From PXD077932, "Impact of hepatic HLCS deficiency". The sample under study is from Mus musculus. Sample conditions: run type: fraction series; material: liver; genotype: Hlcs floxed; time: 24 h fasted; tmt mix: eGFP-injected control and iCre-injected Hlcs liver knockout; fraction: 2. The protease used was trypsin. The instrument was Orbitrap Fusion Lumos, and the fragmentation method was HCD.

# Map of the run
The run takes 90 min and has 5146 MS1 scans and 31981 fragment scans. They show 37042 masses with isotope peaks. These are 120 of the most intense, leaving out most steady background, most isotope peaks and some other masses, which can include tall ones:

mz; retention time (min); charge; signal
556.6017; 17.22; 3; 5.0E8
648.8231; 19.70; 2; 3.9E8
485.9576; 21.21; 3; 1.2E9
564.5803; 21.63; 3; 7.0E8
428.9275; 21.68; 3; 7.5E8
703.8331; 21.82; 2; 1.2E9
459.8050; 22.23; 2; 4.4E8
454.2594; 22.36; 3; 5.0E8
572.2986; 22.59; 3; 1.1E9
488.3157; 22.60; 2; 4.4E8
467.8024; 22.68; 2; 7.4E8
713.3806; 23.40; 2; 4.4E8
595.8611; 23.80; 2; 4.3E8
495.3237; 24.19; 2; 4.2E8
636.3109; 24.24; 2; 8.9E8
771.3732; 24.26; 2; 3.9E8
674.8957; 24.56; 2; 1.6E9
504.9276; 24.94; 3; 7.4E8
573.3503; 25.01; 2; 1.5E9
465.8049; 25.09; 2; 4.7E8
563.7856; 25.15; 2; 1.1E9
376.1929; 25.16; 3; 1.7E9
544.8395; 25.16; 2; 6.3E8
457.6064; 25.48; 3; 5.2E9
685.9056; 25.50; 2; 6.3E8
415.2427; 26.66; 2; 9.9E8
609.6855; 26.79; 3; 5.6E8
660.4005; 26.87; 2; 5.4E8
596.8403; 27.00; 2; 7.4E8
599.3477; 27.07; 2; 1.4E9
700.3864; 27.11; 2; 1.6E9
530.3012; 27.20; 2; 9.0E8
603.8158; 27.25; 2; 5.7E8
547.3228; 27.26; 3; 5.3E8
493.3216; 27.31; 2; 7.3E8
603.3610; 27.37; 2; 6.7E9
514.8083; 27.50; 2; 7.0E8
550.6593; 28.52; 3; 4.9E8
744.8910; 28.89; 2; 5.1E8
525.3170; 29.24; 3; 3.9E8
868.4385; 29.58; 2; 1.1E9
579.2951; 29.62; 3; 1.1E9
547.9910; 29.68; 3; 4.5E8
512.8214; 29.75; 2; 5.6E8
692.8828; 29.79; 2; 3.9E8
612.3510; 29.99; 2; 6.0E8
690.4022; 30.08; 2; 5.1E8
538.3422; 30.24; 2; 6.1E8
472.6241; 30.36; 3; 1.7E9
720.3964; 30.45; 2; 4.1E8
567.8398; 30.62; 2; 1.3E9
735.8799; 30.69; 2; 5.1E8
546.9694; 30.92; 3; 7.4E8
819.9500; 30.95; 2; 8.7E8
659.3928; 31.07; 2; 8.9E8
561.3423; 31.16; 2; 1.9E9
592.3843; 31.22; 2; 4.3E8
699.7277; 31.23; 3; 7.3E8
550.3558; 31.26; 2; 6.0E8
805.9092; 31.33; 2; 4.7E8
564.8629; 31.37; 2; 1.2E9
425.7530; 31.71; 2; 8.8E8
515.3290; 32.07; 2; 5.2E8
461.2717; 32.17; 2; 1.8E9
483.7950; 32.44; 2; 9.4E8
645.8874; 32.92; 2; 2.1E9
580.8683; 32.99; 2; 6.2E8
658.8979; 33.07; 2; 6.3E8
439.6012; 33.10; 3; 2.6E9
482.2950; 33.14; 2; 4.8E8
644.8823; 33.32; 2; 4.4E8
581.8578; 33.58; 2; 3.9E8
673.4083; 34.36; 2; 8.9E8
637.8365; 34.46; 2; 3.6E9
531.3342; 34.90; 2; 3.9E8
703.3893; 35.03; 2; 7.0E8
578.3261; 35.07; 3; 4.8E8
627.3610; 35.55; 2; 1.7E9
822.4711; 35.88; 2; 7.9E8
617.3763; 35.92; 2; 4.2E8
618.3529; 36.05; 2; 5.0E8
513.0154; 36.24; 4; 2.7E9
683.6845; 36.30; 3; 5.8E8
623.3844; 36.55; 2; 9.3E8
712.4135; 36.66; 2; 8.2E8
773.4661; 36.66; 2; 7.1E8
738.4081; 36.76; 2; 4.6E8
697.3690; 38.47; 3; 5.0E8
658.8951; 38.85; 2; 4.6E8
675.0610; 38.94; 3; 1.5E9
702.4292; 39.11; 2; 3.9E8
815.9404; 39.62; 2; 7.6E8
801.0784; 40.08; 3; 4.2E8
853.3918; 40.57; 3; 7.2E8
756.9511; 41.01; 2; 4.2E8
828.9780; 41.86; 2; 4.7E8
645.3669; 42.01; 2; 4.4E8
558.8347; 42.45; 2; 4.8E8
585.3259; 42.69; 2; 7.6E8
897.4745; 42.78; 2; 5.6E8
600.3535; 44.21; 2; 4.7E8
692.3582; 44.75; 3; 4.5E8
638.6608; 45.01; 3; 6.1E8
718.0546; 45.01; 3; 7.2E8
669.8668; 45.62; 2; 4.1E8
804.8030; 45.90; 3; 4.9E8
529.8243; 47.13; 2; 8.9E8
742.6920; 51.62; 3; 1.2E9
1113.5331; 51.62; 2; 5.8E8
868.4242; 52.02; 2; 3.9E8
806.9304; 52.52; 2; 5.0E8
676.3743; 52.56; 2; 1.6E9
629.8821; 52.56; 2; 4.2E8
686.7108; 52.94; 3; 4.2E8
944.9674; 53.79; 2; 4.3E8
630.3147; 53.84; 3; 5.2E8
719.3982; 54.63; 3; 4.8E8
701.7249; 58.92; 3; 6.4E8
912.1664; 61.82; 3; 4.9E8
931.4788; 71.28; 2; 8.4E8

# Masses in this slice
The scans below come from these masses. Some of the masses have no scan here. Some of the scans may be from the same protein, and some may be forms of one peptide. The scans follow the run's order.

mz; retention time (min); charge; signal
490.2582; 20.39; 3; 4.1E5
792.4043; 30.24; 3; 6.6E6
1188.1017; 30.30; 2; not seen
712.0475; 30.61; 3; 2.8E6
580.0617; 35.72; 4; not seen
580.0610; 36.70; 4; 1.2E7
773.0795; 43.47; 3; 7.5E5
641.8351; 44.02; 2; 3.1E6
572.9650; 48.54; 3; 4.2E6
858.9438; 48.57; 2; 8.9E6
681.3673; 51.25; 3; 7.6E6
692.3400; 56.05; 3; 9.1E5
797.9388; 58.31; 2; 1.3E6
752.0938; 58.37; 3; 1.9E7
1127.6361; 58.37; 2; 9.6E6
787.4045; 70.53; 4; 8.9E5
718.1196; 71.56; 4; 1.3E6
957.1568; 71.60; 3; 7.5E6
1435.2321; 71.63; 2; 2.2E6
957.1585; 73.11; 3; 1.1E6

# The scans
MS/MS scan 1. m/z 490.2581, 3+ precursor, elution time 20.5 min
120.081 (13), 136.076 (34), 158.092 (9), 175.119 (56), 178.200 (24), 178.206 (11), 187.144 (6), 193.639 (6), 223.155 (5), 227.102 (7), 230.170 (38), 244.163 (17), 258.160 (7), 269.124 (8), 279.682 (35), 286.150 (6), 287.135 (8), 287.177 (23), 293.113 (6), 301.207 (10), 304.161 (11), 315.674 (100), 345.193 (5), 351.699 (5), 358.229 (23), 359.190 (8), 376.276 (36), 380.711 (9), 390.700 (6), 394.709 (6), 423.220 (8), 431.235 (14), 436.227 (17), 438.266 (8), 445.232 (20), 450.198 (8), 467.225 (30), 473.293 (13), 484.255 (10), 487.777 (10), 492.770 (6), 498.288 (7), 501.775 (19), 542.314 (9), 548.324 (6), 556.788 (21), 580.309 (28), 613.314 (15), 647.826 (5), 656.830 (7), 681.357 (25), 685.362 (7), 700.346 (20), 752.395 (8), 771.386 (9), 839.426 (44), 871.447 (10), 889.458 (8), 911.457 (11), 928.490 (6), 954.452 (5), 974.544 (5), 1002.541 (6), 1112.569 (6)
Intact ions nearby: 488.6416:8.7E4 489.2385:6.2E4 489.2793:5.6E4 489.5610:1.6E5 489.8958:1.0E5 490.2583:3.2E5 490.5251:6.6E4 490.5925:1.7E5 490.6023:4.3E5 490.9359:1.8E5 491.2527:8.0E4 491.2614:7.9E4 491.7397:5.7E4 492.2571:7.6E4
Leading candidate: (tmt)-REDSATLYER, 0.99
Peak annotations: b3²⁺ 315.674; y1 175.119; y7 839.426; tag ion 230.170; immonium Y 136.076; y3 467.225; y4 580.309; y5 681.357; b6²⁺ 445.232; b4-NH3 700.346; b7²⁺ 501.775; b6-H2O²⁺ 436.227; b3-NH3 613.314; y2 304.161; p-H2O³⁺ 484.255; b6-H2O 871.447; y1-NH3 158.092; b5-NH3 771.386; b6 889.458; y3-NH3 450.198; y2-NH3 287.135; b4²⁺ 359.190; y6 752.395; b2²⁺ 258.160; b2-NH3 498.288; b7 1002.541; b5²⁺ 394.709; b7-H2O²⁺ 492.770; b1²⁺ 193.639; y2-H2O 286.150; YE internal 293.113; b9²⁺ 647.826; a7 974.544; y8 954.452

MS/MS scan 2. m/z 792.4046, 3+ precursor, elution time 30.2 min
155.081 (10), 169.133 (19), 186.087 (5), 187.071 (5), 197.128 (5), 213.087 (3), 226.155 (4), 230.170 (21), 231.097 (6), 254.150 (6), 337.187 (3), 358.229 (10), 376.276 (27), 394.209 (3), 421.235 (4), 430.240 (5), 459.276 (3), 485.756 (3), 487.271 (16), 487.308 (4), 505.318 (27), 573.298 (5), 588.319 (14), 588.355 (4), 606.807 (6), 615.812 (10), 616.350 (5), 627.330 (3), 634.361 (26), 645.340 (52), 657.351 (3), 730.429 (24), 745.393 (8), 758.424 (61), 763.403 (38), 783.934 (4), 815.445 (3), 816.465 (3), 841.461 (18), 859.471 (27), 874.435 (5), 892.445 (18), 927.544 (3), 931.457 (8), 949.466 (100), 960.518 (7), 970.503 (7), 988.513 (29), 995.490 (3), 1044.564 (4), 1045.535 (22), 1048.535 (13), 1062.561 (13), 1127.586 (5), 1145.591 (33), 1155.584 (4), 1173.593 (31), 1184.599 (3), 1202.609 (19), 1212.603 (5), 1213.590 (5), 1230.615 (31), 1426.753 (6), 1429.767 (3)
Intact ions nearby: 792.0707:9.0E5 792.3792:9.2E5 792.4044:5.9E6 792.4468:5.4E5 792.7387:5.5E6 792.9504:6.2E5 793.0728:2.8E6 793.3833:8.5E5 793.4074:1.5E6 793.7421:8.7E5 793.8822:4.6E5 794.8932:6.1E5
Leading candidate: (tmt)-QETGITEGQGPVGEEEEK(tmt), 0.99
Peak annotations: y6 949.466; b5 758.424; b4 645.340; y4 763.403; y8 1145.591; b10 1230.615; b9 1173.593; b7 988.513; b6 859.471; y2 505.318; y1 376.276; y3 634.361; a5 730.429; b8 1045.535; tag ion 230.170; y9 1202.609; PV-CO internal 169.133; b6-H2O 841.461; y5 892.445; b2 487.271; b3 588.319; y7 1048.535; GP internal 155.081; b1 358.229; y6-H2O 931.457; y4-H2O 745.393; b7-H2O 970.503; a7 960.518; GPV internal 254.150; ET internal 231.097; y8²⁺ 573.298; EG internal 187.071; b10-NH3 1213.590; y5-H2O 874.435; y3-H2O 616.350; PV internal 197.128; b10-H2O 1212.603; y8-H2O 1127.586; GQ internal 186.087; b9-H2O 1155.584; y2-H2O 487.308; b4-H2O 627.330; y9-H2O 1184.599; a2 459.276; ET-H2O internal 213.087

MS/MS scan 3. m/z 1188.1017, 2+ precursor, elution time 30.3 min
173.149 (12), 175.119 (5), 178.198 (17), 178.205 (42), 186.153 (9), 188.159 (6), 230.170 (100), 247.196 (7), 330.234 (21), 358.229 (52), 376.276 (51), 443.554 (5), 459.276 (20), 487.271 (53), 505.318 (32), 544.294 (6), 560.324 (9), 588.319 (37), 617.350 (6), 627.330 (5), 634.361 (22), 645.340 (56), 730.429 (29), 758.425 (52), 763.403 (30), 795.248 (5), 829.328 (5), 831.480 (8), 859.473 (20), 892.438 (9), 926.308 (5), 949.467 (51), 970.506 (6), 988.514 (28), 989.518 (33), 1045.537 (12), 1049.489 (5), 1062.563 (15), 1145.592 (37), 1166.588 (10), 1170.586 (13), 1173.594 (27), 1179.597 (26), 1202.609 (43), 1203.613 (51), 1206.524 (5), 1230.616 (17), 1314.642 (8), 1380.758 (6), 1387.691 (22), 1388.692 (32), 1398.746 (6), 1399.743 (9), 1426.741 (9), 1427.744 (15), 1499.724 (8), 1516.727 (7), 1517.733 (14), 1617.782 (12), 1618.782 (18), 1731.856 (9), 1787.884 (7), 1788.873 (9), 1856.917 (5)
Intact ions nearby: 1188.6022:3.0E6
Same neutral mass as scan 2, in a different charge state and at about the same time. The peaks in common include scan 2's y1, y2, y3, y4, y5, y6, y8 and y9.
Leading candidate: (tmt)-QETGITEGQGPVGEEEEK(tmt), 0.99
Peak annotations: tag ion 230.170; b4 645.340; b2 487.271; b1 358.229; b5 758.425; y1 376.276; y9+i 1203.613; y6 949.467; y9 1202.609; y8 1145.592; b3 588.319; b7+i 989.518; y2 505.318; y11+i 1388.692; y4 763.403; a5 730.429; b7 988.514; b9 1173.594; p-NH3²⁺ 1179.597; y3 634.361; y11 1387.691; a1 330.234; a2 459.276; b6 859.473; y13+i 1618.782; b10 1230.616; b12+i 1427.744; b8 1045.537; y13 1617.782; a3 560.324; b12 1426.741; y5 892.438; a12+i 1399.743; y15+i 1788.873; a6 831.480; y12 1516.727; y15 1787.884; a12 1398.746; b7-H2O 970.506; a4 617.350; b4-H2O 627.330

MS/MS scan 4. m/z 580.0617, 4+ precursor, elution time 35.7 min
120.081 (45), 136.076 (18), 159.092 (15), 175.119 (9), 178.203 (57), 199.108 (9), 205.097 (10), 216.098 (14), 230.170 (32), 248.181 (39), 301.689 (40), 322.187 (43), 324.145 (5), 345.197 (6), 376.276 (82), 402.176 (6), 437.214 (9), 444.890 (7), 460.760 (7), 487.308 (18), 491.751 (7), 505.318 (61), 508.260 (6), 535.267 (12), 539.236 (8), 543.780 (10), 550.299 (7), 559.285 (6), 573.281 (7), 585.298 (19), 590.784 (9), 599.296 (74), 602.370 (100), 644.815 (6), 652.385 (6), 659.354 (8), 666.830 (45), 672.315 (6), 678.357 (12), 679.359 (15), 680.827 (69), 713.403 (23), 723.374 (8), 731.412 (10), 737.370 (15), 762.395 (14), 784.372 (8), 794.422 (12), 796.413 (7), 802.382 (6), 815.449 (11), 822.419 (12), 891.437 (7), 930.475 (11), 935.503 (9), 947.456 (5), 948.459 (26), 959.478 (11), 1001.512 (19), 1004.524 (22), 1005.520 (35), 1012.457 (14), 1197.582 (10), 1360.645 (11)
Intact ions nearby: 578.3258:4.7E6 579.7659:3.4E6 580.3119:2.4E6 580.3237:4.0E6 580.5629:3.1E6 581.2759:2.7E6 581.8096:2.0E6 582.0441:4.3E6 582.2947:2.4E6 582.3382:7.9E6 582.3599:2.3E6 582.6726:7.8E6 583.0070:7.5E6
Leading candidate: (tmt)-TNWHATEQYIIEPEK(tmt), 0.99
Peak annotations: y3 602.370; y1 376.276; b8²⁺ 599.296; b9²⁺ 680.827; y2 505.318; y3²⁺ 301.689; tag ion 230.170; y4-H2O 713.403; immonium Y 136.076; y2-H2O 487.308; immonium W 159.092; b10²⁺ 737.370; b7²⁺ 535.267; b9 1360.645; b8 1197.582; y4 731.412; b8-NH3²⁺ 590.784; b9-NH3²⁺ 672.315; WH internal 324.145

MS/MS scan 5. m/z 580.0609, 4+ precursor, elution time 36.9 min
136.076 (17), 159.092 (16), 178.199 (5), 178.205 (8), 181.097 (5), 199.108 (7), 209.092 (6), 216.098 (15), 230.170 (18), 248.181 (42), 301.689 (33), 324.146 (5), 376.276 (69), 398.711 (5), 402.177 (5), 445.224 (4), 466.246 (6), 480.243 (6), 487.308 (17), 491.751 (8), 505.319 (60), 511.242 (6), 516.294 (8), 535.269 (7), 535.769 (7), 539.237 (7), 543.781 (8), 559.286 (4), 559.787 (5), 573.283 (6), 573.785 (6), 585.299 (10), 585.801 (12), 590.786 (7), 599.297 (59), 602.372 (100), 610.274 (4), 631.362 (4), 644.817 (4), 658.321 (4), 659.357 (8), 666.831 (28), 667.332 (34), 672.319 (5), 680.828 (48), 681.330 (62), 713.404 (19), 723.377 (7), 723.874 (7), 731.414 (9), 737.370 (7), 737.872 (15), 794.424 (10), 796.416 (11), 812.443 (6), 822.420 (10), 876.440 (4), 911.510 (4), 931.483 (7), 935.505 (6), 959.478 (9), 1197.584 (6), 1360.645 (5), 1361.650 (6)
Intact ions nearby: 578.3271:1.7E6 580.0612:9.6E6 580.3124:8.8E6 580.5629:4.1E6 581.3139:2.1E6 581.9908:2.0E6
Same precursor as scan 4. The peaks in common include scan 4's b9, b9²⁺, b10²⁺, y1, y2, y3, y3²⁺ and y4.
Leading candidate: (tmt)-TNWHATEQYIIEPEK(tmt), 0.99
Peak annotations: y3 602.372; y1 376.276; b9²⁺+i 681.330; y2 505.319; b8²⁺ 599.297; b9²⁺ 680.828; y3²⁺ 301.689; y4-H2O 713.404; tag ion 230.170; y2-H2O 487.308; immonium Y 136.076; immonium W 159.092; y4 731.414; b8-NH3²⁺ 590.786; b10²⁺ 737.370; b7²⁺+i 535.769; b7²⁺ 535.269; b8 1197.584; b9+i 1361.650; b9-NH3²⁺ 672.319; WH internal 324.146; b9 1360.645

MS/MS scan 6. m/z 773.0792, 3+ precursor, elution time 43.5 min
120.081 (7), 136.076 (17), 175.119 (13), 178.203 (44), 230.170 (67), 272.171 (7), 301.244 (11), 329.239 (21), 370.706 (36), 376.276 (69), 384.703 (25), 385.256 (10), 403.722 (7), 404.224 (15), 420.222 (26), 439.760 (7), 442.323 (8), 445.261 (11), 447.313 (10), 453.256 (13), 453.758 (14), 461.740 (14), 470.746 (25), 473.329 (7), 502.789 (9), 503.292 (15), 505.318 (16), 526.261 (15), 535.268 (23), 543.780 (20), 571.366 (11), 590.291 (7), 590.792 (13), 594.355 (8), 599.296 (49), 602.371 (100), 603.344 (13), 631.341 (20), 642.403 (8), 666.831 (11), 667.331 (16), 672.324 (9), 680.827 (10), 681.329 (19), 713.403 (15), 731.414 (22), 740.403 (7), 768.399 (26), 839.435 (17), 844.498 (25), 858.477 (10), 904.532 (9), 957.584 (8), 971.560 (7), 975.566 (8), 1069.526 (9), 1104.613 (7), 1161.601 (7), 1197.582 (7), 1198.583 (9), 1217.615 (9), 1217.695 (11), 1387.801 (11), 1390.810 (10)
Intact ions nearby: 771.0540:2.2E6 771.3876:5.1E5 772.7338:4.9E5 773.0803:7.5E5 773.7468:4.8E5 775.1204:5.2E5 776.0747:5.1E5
Same neutral mass as scan 5, at another charge, but 7 min later. Recurring here: scan 5's b7²⁺, b8, b8²⁺, b9²⁺, y1, y2, y3 and y4.
Leading candidate: (tmt)-TNWHATEQYIIEPEK(tmt), 0.99
Peak annotations: y3 602.371; y1 376.276; tag ion 230.170; b8²⁺ 599.296; b5²⁺ 420.222; b4 768.399; b6²⁺ 470.746; y5 844.498; b4²⁺ 384.703; b7²⁺ 535.268; y4 731.414; b3 631.341; immonium Y 136.076; b5 839.435; y2 505.318; b7-H2O²⁺ 526.261; y4-H2O 713.403; b6-H2O²⁺ 461.740; a3 603.344; b2 445.261; b9²⁺ 680.827; b8+i 1198.583; b7 1069.526; y6 957.584; b8-H2O²⁺ 590.291; b8 1197.582; a4 740.403

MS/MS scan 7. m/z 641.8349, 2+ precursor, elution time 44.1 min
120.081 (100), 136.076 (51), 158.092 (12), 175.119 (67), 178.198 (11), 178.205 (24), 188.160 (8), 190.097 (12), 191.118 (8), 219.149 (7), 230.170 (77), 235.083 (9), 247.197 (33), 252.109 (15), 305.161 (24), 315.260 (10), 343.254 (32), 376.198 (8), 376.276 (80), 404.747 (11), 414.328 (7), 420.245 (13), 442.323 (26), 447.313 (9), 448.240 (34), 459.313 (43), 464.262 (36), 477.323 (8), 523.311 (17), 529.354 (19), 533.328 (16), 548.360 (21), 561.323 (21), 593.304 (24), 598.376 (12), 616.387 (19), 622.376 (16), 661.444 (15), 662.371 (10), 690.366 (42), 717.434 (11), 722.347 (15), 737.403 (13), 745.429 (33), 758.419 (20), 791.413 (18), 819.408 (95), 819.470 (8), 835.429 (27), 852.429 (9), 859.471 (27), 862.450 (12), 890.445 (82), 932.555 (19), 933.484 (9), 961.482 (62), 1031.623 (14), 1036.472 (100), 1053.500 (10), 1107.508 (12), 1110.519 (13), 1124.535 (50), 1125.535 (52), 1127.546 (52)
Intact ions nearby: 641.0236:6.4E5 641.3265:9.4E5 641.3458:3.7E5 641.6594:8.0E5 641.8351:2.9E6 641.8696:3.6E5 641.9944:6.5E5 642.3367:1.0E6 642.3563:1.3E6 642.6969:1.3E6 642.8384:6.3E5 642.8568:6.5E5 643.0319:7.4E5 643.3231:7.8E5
Leading candidate: (tmt)-W(diox)IEEAAFR, 0.90
Peak annotations: immonium F 120.081; b4 819.408; b5 890.445; tag ion 230.170; y1 175.119; b6 961.482; b3 690.366; y4 464.262; b1 448.240; y7 835.429; y2-NH3 305.161; y5 593.304; b2 561.323; a4 791.413; a2 533.328; y6 722.347; a1 420.245; a5 862.450; y1-NH3 158.092; a3 662.371; a6 933.484; y3-NH3 376.198

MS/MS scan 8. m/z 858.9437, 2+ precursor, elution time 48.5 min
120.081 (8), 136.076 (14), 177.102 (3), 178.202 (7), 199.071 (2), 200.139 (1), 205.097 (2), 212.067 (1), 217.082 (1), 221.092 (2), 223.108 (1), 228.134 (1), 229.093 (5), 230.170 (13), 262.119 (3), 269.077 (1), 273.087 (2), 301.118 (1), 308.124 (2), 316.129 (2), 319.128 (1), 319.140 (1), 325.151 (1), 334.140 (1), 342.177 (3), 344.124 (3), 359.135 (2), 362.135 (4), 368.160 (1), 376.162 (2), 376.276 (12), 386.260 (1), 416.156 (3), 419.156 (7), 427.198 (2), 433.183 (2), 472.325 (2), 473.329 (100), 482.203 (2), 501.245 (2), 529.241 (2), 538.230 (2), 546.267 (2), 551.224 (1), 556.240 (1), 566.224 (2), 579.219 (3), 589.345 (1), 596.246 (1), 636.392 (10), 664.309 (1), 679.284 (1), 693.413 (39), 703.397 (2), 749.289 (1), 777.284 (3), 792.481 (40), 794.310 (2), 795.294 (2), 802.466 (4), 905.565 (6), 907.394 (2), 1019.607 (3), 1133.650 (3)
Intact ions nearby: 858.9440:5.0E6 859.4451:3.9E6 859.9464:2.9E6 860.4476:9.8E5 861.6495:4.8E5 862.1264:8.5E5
Leading candidate: ESYGFNNIVGYPK(tmt), 0.99
Peak annotations: y2 473.329; y5 792.481; y4 693.413; immonium Y 136.076; tag ion 230.170; y1 376.276; y3 636.392; immonium F 120.081; b4-H2O 419.156; y6 905.565; NN internal 229.093; b3-H2O 362.135; GF-CO internal 177.102; NNI internal 342.177; y7 1019.607; FN internal 262.119; y8 1133.650; b7-NH3 795.294; GFNN internal 433.183; GF internal 205.097; b2-H2O 199.071; YGFN internal 482.203; YG internal 221.092; b8-H2O 907.394; SYG internal 308.124; b7-H2O 794.310; b5-H2O 566.224; FNN internal 376.162; NI-CO internal 200.139; GFN internal 319.140; NI internal 228.134; YGF internal 368.160; b2 217.082

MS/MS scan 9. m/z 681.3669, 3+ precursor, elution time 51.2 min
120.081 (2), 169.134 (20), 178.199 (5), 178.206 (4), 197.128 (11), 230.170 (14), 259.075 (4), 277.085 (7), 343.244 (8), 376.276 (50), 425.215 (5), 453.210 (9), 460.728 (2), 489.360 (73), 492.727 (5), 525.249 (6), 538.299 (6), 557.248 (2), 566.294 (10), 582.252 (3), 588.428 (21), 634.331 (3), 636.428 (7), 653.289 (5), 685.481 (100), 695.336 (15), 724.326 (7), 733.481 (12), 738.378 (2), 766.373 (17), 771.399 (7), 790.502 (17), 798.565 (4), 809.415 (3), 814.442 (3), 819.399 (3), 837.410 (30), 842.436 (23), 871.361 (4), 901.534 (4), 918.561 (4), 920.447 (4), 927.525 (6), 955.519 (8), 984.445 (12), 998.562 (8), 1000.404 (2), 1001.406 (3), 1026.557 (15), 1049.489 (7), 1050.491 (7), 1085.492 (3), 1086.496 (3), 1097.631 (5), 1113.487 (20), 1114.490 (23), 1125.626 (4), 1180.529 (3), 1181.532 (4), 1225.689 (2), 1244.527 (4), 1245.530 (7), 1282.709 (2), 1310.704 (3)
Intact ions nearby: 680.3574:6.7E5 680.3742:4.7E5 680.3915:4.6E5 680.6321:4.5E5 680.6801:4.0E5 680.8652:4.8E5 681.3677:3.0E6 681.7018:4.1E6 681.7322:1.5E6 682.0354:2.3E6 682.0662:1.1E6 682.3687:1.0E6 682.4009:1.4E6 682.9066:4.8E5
Leading candidate: ISDHLEAAM(ox)EMIPVLK(tmt), 0.99
Peak annotations: y4 685.481; y2 489.360; y1 376.276; b8 837.410; b10+i 1114.490; y3 588.428; PV-CO internal 169.134; b10 1113.487; b7 766.373; b6 695.336; tag ion 230.170; b9 984.445; PV internal 197.128; b5 566.294; b4 453.210; y4²⁺ 343.244; M(ox)E internal 277.085; b10-CH4SO 1049.489; b10-CH4SO+i 1050.491; a5 538.299; b9²⁺ 492.727; a4 425.215; b11 1244.527; b9-CH4SO 920.447; b11-CH4SO+i 1181.532; M(ox)E-H2O internal 259.075; y5 798.565; a10+i 1086.496; b11-CH4SO 1180.529; b8-H2O 819.399; a8 809.415; a10 1085.492; a7 738.378; b10²⁺ 557.248

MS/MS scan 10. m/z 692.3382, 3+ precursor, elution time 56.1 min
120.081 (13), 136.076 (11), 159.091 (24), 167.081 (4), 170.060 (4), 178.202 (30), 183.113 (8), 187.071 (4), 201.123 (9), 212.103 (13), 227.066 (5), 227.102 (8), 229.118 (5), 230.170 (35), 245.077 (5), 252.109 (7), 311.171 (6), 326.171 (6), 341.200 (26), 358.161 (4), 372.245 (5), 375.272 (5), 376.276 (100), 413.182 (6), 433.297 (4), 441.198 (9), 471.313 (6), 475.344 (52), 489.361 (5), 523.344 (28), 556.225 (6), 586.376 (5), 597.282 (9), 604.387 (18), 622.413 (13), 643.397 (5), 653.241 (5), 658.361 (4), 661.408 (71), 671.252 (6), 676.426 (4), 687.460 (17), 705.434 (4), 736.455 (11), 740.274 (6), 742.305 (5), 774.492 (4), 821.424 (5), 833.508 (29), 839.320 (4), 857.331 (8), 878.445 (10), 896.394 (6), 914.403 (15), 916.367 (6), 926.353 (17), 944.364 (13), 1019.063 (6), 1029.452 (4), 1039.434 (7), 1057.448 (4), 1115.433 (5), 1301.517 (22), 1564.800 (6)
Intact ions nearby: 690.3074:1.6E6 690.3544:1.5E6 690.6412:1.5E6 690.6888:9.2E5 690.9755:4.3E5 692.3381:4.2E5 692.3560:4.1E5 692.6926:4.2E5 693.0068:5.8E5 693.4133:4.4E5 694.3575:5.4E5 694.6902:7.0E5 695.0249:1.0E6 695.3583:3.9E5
Leading candidate: WPEVDDDSIEDLGEVK(tmt), 0.99
Peak annotations: y1 376.276; y4 661.408; y2 475.344; tag ion 230.170; immonium W 159.091; b11 1301.517; y3 604.387; b8-H2O 926.353; b8 944.364; PEVD internal 441.198; SI internal 201.123; SI-H2O internal 183.113; PE internal 227.102; b7 857.331; b9-H2O 1039.434; PEVDD internal 556.225; a8 916.367; PEVDDD internal 671.252; PEV internal 326.171; b3 413.182; b6 742.305; ED internal 245.077; ED-H2O internal 227.066; y3-H2O 586.376; EV internal 229.118; y4-H2O 643.397; IED internal 358.161; b7-H2O 839.320; y5 774.492; b9 1057.448; a9 1029.452; GE internal 187.071

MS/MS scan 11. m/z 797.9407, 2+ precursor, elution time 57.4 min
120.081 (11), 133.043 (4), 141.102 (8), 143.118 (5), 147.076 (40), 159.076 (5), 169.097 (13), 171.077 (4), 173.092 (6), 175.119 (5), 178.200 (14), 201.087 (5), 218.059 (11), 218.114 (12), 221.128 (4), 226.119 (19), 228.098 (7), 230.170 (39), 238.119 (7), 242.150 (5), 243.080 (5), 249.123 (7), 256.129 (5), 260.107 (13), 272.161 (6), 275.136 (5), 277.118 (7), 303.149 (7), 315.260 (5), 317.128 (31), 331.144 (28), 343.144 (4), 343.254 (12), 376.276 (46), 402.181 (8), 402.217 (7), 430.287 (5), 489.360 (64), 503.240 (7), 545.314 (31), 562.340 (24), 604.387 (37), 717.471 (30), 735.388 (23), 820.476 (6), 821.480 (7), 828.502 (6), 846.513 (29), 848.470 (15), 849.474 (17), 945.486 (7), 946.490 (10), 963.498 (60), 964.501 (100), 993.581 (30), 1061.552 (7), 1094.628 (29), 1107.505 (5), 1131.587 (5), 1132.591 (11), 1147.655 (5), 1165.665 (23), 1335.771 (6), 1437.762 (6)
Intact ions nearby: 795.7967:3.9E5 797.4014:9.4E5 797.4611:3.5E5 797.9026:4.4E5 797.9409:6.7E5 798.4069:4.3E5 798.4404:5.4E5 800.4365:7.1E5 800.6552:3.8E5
Leading candidate: VC(cam)GLATFEIDLK(tmt), 0.99
Peak annotations: y2 489.360; y1 376.276; tag ion 230.170; y3 604.387; b3 317.128; y6 993.581; y4 717.471; y7 1094.628; y5 846.513; C(cam)GL internal 331.144; y8 1165.665; b2 260.107; immonium F 120.081; C(cam)GLA internal 402.181; y10 1335.771; y5-H2O 828.502; y8-H2O 1147.655; GLA internal 242.150; immonium C(cam) 133.043

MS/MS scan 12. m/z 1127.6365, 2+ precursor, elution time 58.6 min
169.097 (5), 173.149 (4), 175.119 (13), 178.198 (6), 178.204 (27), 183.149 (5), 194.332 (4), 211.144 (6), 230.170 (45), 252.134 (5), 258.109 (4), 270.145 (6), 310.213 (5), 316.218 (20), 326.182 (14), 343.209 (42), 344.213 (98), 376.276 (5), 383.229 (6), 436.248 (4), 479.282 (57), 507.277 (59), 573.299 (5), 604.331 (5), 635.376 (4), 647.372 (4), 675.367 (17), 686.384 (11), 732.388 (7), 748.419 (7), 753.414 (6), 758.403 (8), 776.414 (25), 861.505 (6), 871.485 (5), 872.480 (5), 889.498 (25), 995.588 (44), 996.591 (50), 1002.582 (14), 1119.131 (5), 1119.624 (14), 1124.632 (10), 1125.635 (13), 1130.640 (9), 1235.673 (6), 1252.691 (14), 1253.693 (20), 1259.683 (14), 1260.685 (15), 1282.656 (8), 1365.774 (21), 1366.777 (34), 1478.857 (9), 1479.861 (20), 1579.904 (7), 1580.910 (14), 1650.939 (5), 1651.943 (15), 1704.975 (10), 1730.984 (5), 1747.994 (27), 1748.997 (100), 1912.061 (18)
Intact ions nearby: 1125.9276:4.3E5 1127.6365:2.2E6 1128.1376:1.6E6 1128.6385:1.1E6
Leading candidate: (tmt)-NYPATIIQEPLVLTEPAR, 0.99
Peak annotations: b1 344.213; b2 507.277; a2 479.282; y9+i 996.591; tag ion 230.170; y9 995.588; y3 343.209; y12+i 1366.777; y16 1747.994; b5 776.414; b6 889.498; y12 1365.774; a1 316.218; y11+i 1253.693; b15 1912.061; b4 675.367; b9+i 1260.685; y11 1252.691; y3-NH3 326.182; b9 1259.683; b7 1002.582; y10+i 1125.635; y1 175.119; y6 686.384; y10 1124.632; b8 1130.640; y13 1478.857; b5-H2O 758.403; a5 748.419; y14 1579.904; y11-NH3 1235.673; PATI internal 383.229; PL internal 211.144; a6 861.505; PAT internal 270.145; p-NH3²⁺ 1119.131; y5 573.299; b6-NH3 872.480; PLV internal 310.213; b6-H2O 871.485; PL-CO internal 183.149; PA internal 169.097; b3 604.331; y15 1650.939; PAT-H2O internal 252.134; a4 647.372; QE internal 258.109

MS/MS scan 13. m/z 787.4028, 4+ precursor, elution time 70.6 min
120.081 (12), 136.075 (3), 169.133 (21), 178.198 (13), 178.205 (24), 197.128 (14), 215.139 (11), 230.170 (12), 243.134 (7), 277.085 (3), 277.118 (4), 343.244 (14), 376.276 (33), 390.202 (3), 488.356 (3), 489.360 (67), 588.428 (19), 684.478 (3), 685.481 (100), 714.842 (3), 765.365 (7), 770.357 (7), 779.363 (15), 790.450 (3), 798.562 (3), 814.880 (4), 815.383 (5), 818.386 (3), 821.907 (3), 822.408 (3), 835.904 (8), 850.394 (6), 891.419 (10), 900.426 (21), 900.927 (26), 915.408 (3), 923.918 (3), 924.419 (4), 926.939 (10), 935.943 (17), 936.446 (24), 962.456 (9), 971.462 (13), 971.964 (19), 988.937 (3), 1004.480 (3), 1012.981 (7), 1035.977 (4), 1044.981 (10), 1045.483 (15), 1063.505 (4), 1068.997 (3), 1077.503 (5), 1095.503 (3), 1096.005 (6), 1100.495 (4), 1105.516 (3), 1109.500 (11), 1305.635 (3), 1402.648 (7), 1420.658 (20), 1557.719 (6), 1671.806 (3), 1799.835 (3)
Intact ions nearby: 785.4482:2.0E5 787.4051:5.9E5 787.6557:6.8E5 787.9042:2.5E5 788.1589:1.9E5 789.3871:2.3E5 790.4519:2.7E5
Against scan 9, the neutral mass is about 1104.50 Da heavier. The peaks in common include that scan's y1, y2, y3, y4, y4²⁺ and y5. Shifted by that mass, divided by the ion's charge: scan 9's b4 to 1557.719 (b13 here), b6 to 1799.835 (b15 here), b9²⁺ to 1044.981 (b18²⁺ here), b10²⁺ to 1109.500 (b19²⁺ here).
Leading candidate: ELFESDLDRISDHLEAAM(ox)EMIPVLK(tmt), 0.98
Peak annotations: y4 685.481; y2 489.360; y1 376.276; b15²⁺+i 900.927; b16²⁺+i 936.446; PV-CO internal 169.133; b15²⁺ 900.426; b12 1420.658; b17²⁺+i 971.964; y3 588.428; b16²⁺ 935.943; b13²⁺ 779.363; b18²⁺+i 1045.483; PV internal 197.128; y4²⁺ 343.244; b17²⁺ 971.462; immonium F 120.081; tag ion 230.170; b19²⁺ 1109.500; a2 215.139; b18²⁺ 1044.981; b16-H2O²⁺ 926.939; b15-H2O²⁺ 891.419; b17-H2O²⁺ 962.456; b14²⁺ 835.904; b2 243.134; b13-H2O²⁺ 770.357; b12-H2O 1402.648; b13 1557.719; b18-H2O²⁺ 1035.977; FE internal 277.118; b19-H2O²⁺ 1100.495; b9 1105.516; b15 1799.835; b11 1305.635; M(ox)E internal 277.085; y5 798.562; b3 390.202

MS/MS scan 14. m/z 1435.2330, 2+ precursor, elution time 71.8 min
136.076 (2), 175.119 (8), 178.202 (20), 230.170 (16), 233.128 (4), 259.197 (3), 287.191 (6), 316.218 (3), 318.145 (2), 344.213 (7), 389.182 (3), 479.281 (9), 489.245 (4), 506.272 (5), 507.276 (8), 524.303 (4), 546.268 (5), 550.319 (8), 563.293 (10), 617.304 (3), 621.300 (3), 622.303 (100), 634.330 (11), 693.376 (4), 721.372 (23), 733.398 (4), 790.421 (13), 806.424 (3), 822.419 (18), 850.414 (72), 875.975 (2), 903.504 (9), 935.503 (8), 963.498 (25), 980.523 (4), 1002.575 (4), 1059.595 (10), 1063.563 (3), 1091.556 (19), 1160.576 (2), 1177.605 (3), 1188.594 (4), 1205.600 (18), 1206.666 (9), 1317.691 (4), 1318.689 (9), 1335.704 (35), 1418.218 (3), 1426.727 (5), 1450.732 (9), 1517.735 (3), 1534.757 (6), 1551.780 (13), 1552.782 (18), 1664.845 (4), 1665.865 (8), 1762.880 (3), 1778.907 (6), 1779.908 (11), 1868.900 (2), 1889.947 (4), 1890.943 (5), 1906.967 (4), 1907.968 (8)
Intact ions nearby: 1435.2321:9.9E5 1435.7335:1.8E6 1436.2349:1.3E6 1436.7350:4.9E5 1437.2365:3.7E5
Leading candidate: (tmt)-GGYDVEIQNITDEFGVLGVAGPYAR, 0.99
Peak annotations: b4 622.303; b6 850.414; y13 1335.704; b7 963.498; b5 721.372; b8 1091.556; y15+i 1552.782; b9 1205.600; a6 822.419; tag ion 230.170; y15 1551.780; y8 790.421; y6 634.330; y17+i 1779.908; y5 563.293; y11 1059.595; a3 479.281; y12 1206.666; b10 1318.689; y9 903.504; y14 1450.732; y1 175.119; b3 507.276; y18+i 1907.968; a7 935.503; b2 344.213; b1 287.191; y17 1778.907; b12 1534.757; y18-NH3+i 1890.943; p-NH3²⁺ 1426.727; y4 506.272; y5-NH3 546.268; y13-H2O 1317.691; y18-NH3 1889.947; a5 693.376; y18 1906.967; y4-NH3 489.245; y7 733.398; y10 1002.575; y6-NH3 617.304; a9 1177.605; b12-NH3 1517.735; a2 316.218; a8 1063.563; AGPY internal 389.182; a1 259.197; immonium Y 136.076; GPY internal 318.145

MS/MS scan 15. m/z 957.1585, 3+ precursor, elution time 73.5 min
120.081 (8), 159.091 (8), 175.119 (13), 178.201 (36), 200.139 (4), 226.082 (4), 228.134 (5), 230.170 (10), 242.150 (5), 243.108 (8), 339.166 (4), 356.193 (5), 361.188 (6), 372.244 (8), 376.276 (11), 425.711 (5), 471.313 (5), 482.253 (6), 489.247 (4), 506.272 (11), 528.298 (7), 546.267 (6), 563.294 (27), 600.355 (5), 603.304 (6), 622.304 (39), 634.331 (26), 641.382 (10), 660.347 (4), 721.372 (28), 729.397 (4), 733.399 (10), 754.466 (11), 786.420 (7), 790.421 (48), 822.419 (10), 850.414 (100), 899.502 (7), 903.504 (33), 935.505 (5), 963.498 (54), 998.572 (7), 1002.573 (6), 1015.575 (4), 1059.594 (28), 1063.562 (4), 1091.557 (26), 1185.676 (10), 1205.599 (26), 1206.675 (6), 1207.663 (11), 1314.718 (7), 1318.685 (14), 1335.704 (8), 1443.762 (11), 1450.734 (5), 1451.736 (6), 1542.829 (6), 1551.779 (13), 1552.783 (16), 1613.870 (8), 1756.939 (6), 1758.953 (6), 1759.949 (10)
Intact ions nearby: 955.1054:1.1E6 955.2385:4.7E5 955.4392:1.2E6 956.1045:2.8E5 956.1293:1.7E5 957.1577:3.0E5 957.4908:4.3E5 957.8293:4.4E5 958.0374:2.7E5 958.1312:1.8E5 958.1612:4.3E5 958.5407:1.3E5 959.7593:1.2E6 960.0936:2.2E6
Same neutral mass as scan 14, at another charge, but 2 min later. Shared peaks include scan 14's y7, y8, y9, y10, y11, y13, y14 and y15.
Leading candidate: (tmt)-GGYDVEIQNITDEFGVLGVAGPYAR, 0.99
Peak annotations: b6 850.414; b7 963.498; y8 790.421; b4 622.304; y9 903.504; y11 1059.594; b5 721.372; y5 563.294; b9 1205.599; b8 1091.557; y6 634.331; y15+i 1552.783; b10 1318.685; y1 175.119; y15 1551.779; y4 506.272; tag ion 230.170; y7 733.399; a6 822.419; y13 1335.704; QN internal 243.108; immonium F 120.081; y10 1002.573; y14+i 1451.736; y5-NH3 546.267; a7 935.505; NI internal 228.134; y14 1450.734; IQ internal 242.150; IQN internal 356.193; a8 1063.562; y4-NH3 489.247; NI-CO internal 200.139

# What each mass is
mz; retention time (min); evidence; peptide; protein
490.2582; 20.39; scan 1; (tmt)-REDSATLYER; Dmgdh
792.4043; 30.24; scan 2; (tmt)-QETGITEGQGPVGEEEEK(tmt); Denr
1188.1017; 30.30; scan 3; (tmt)-QETGITEGQGPVGEEEEK(tmt); Denr
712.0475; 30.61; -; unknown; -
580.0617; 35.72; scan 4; (tmt)-TNWHATEQYIIEPEK(tmt); Dmgdh
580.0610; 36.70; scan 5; (tmt)-TNWHATEQYIIEPEK(tmt); Dmgdh
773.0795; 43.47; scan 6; (tmt)-TNWHATEQYIIEPEK(tmt); Dmgdh
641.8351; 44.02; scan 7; (tmt)-W(diox)IEEAAFR; Dmgdh
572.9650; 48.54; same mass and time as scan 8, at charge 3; ESYGFNNIVGYPK(tmt); Dmgdh
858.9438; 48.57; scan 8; ESYGFNNIVGYPK(tmt); Dmgdh
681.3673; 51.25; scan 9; ISDHLEAAM(ox)EMIPVLK(tmt); Dmgdh
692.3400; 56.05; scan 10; WPEVDDDSIEDLGEVK(tmt); Denr
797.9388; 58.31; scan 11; VC(cam)GLATFEIDLK(tmt); Denr
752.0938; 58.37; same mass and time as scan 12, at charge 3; (tmt)-NYPATIIQEPLVLTEPAR; Dmgdh
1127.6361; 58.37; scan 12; (tmt)-NYPATIIQEPLVLTEPAR; Dmgdh
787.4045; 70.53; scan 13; ELFESDLDRISDHLEAAM(ox)EMIPVLK(tmt); Dmgdh
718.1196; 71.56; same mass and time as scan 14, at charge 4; (tmt)-GGYDVEIQNITDEFGVLGVAGPYAR; Dmgdh
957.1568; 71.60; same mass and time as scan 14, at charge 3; (tmt)-GGYDVEIQNITDEFGVLGVAGPYAR; Dmgdh
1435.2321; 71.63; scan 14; (tmt)-GGYDVEIQNITDEFGVLGVAGPYAR; Dmgdh
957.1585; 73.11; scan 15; (tmt)-GGYDVEIQNITDEFGVLGVAGPYAR; Dmgdh

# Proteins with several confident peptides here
- Scans 1, 4, 5, 6, 7, 8, 9, 12, 13, 14 and 15: 8 peptides of Dimethylglycine dehydrogenase, mitochondrial (Dmgdh, Q9DBT9). These scans cover residues 147-161, 329-353, 440-452, 599-631, 681-690 and 830-847 of its 869 residues.
- Scans 2, 3, 10 and 11: 3 peptides of Density-regulated protein (Denr, Q9CQJ6). These scans cover residues 76-93, 131-142 and 182-197 of its 198 residues.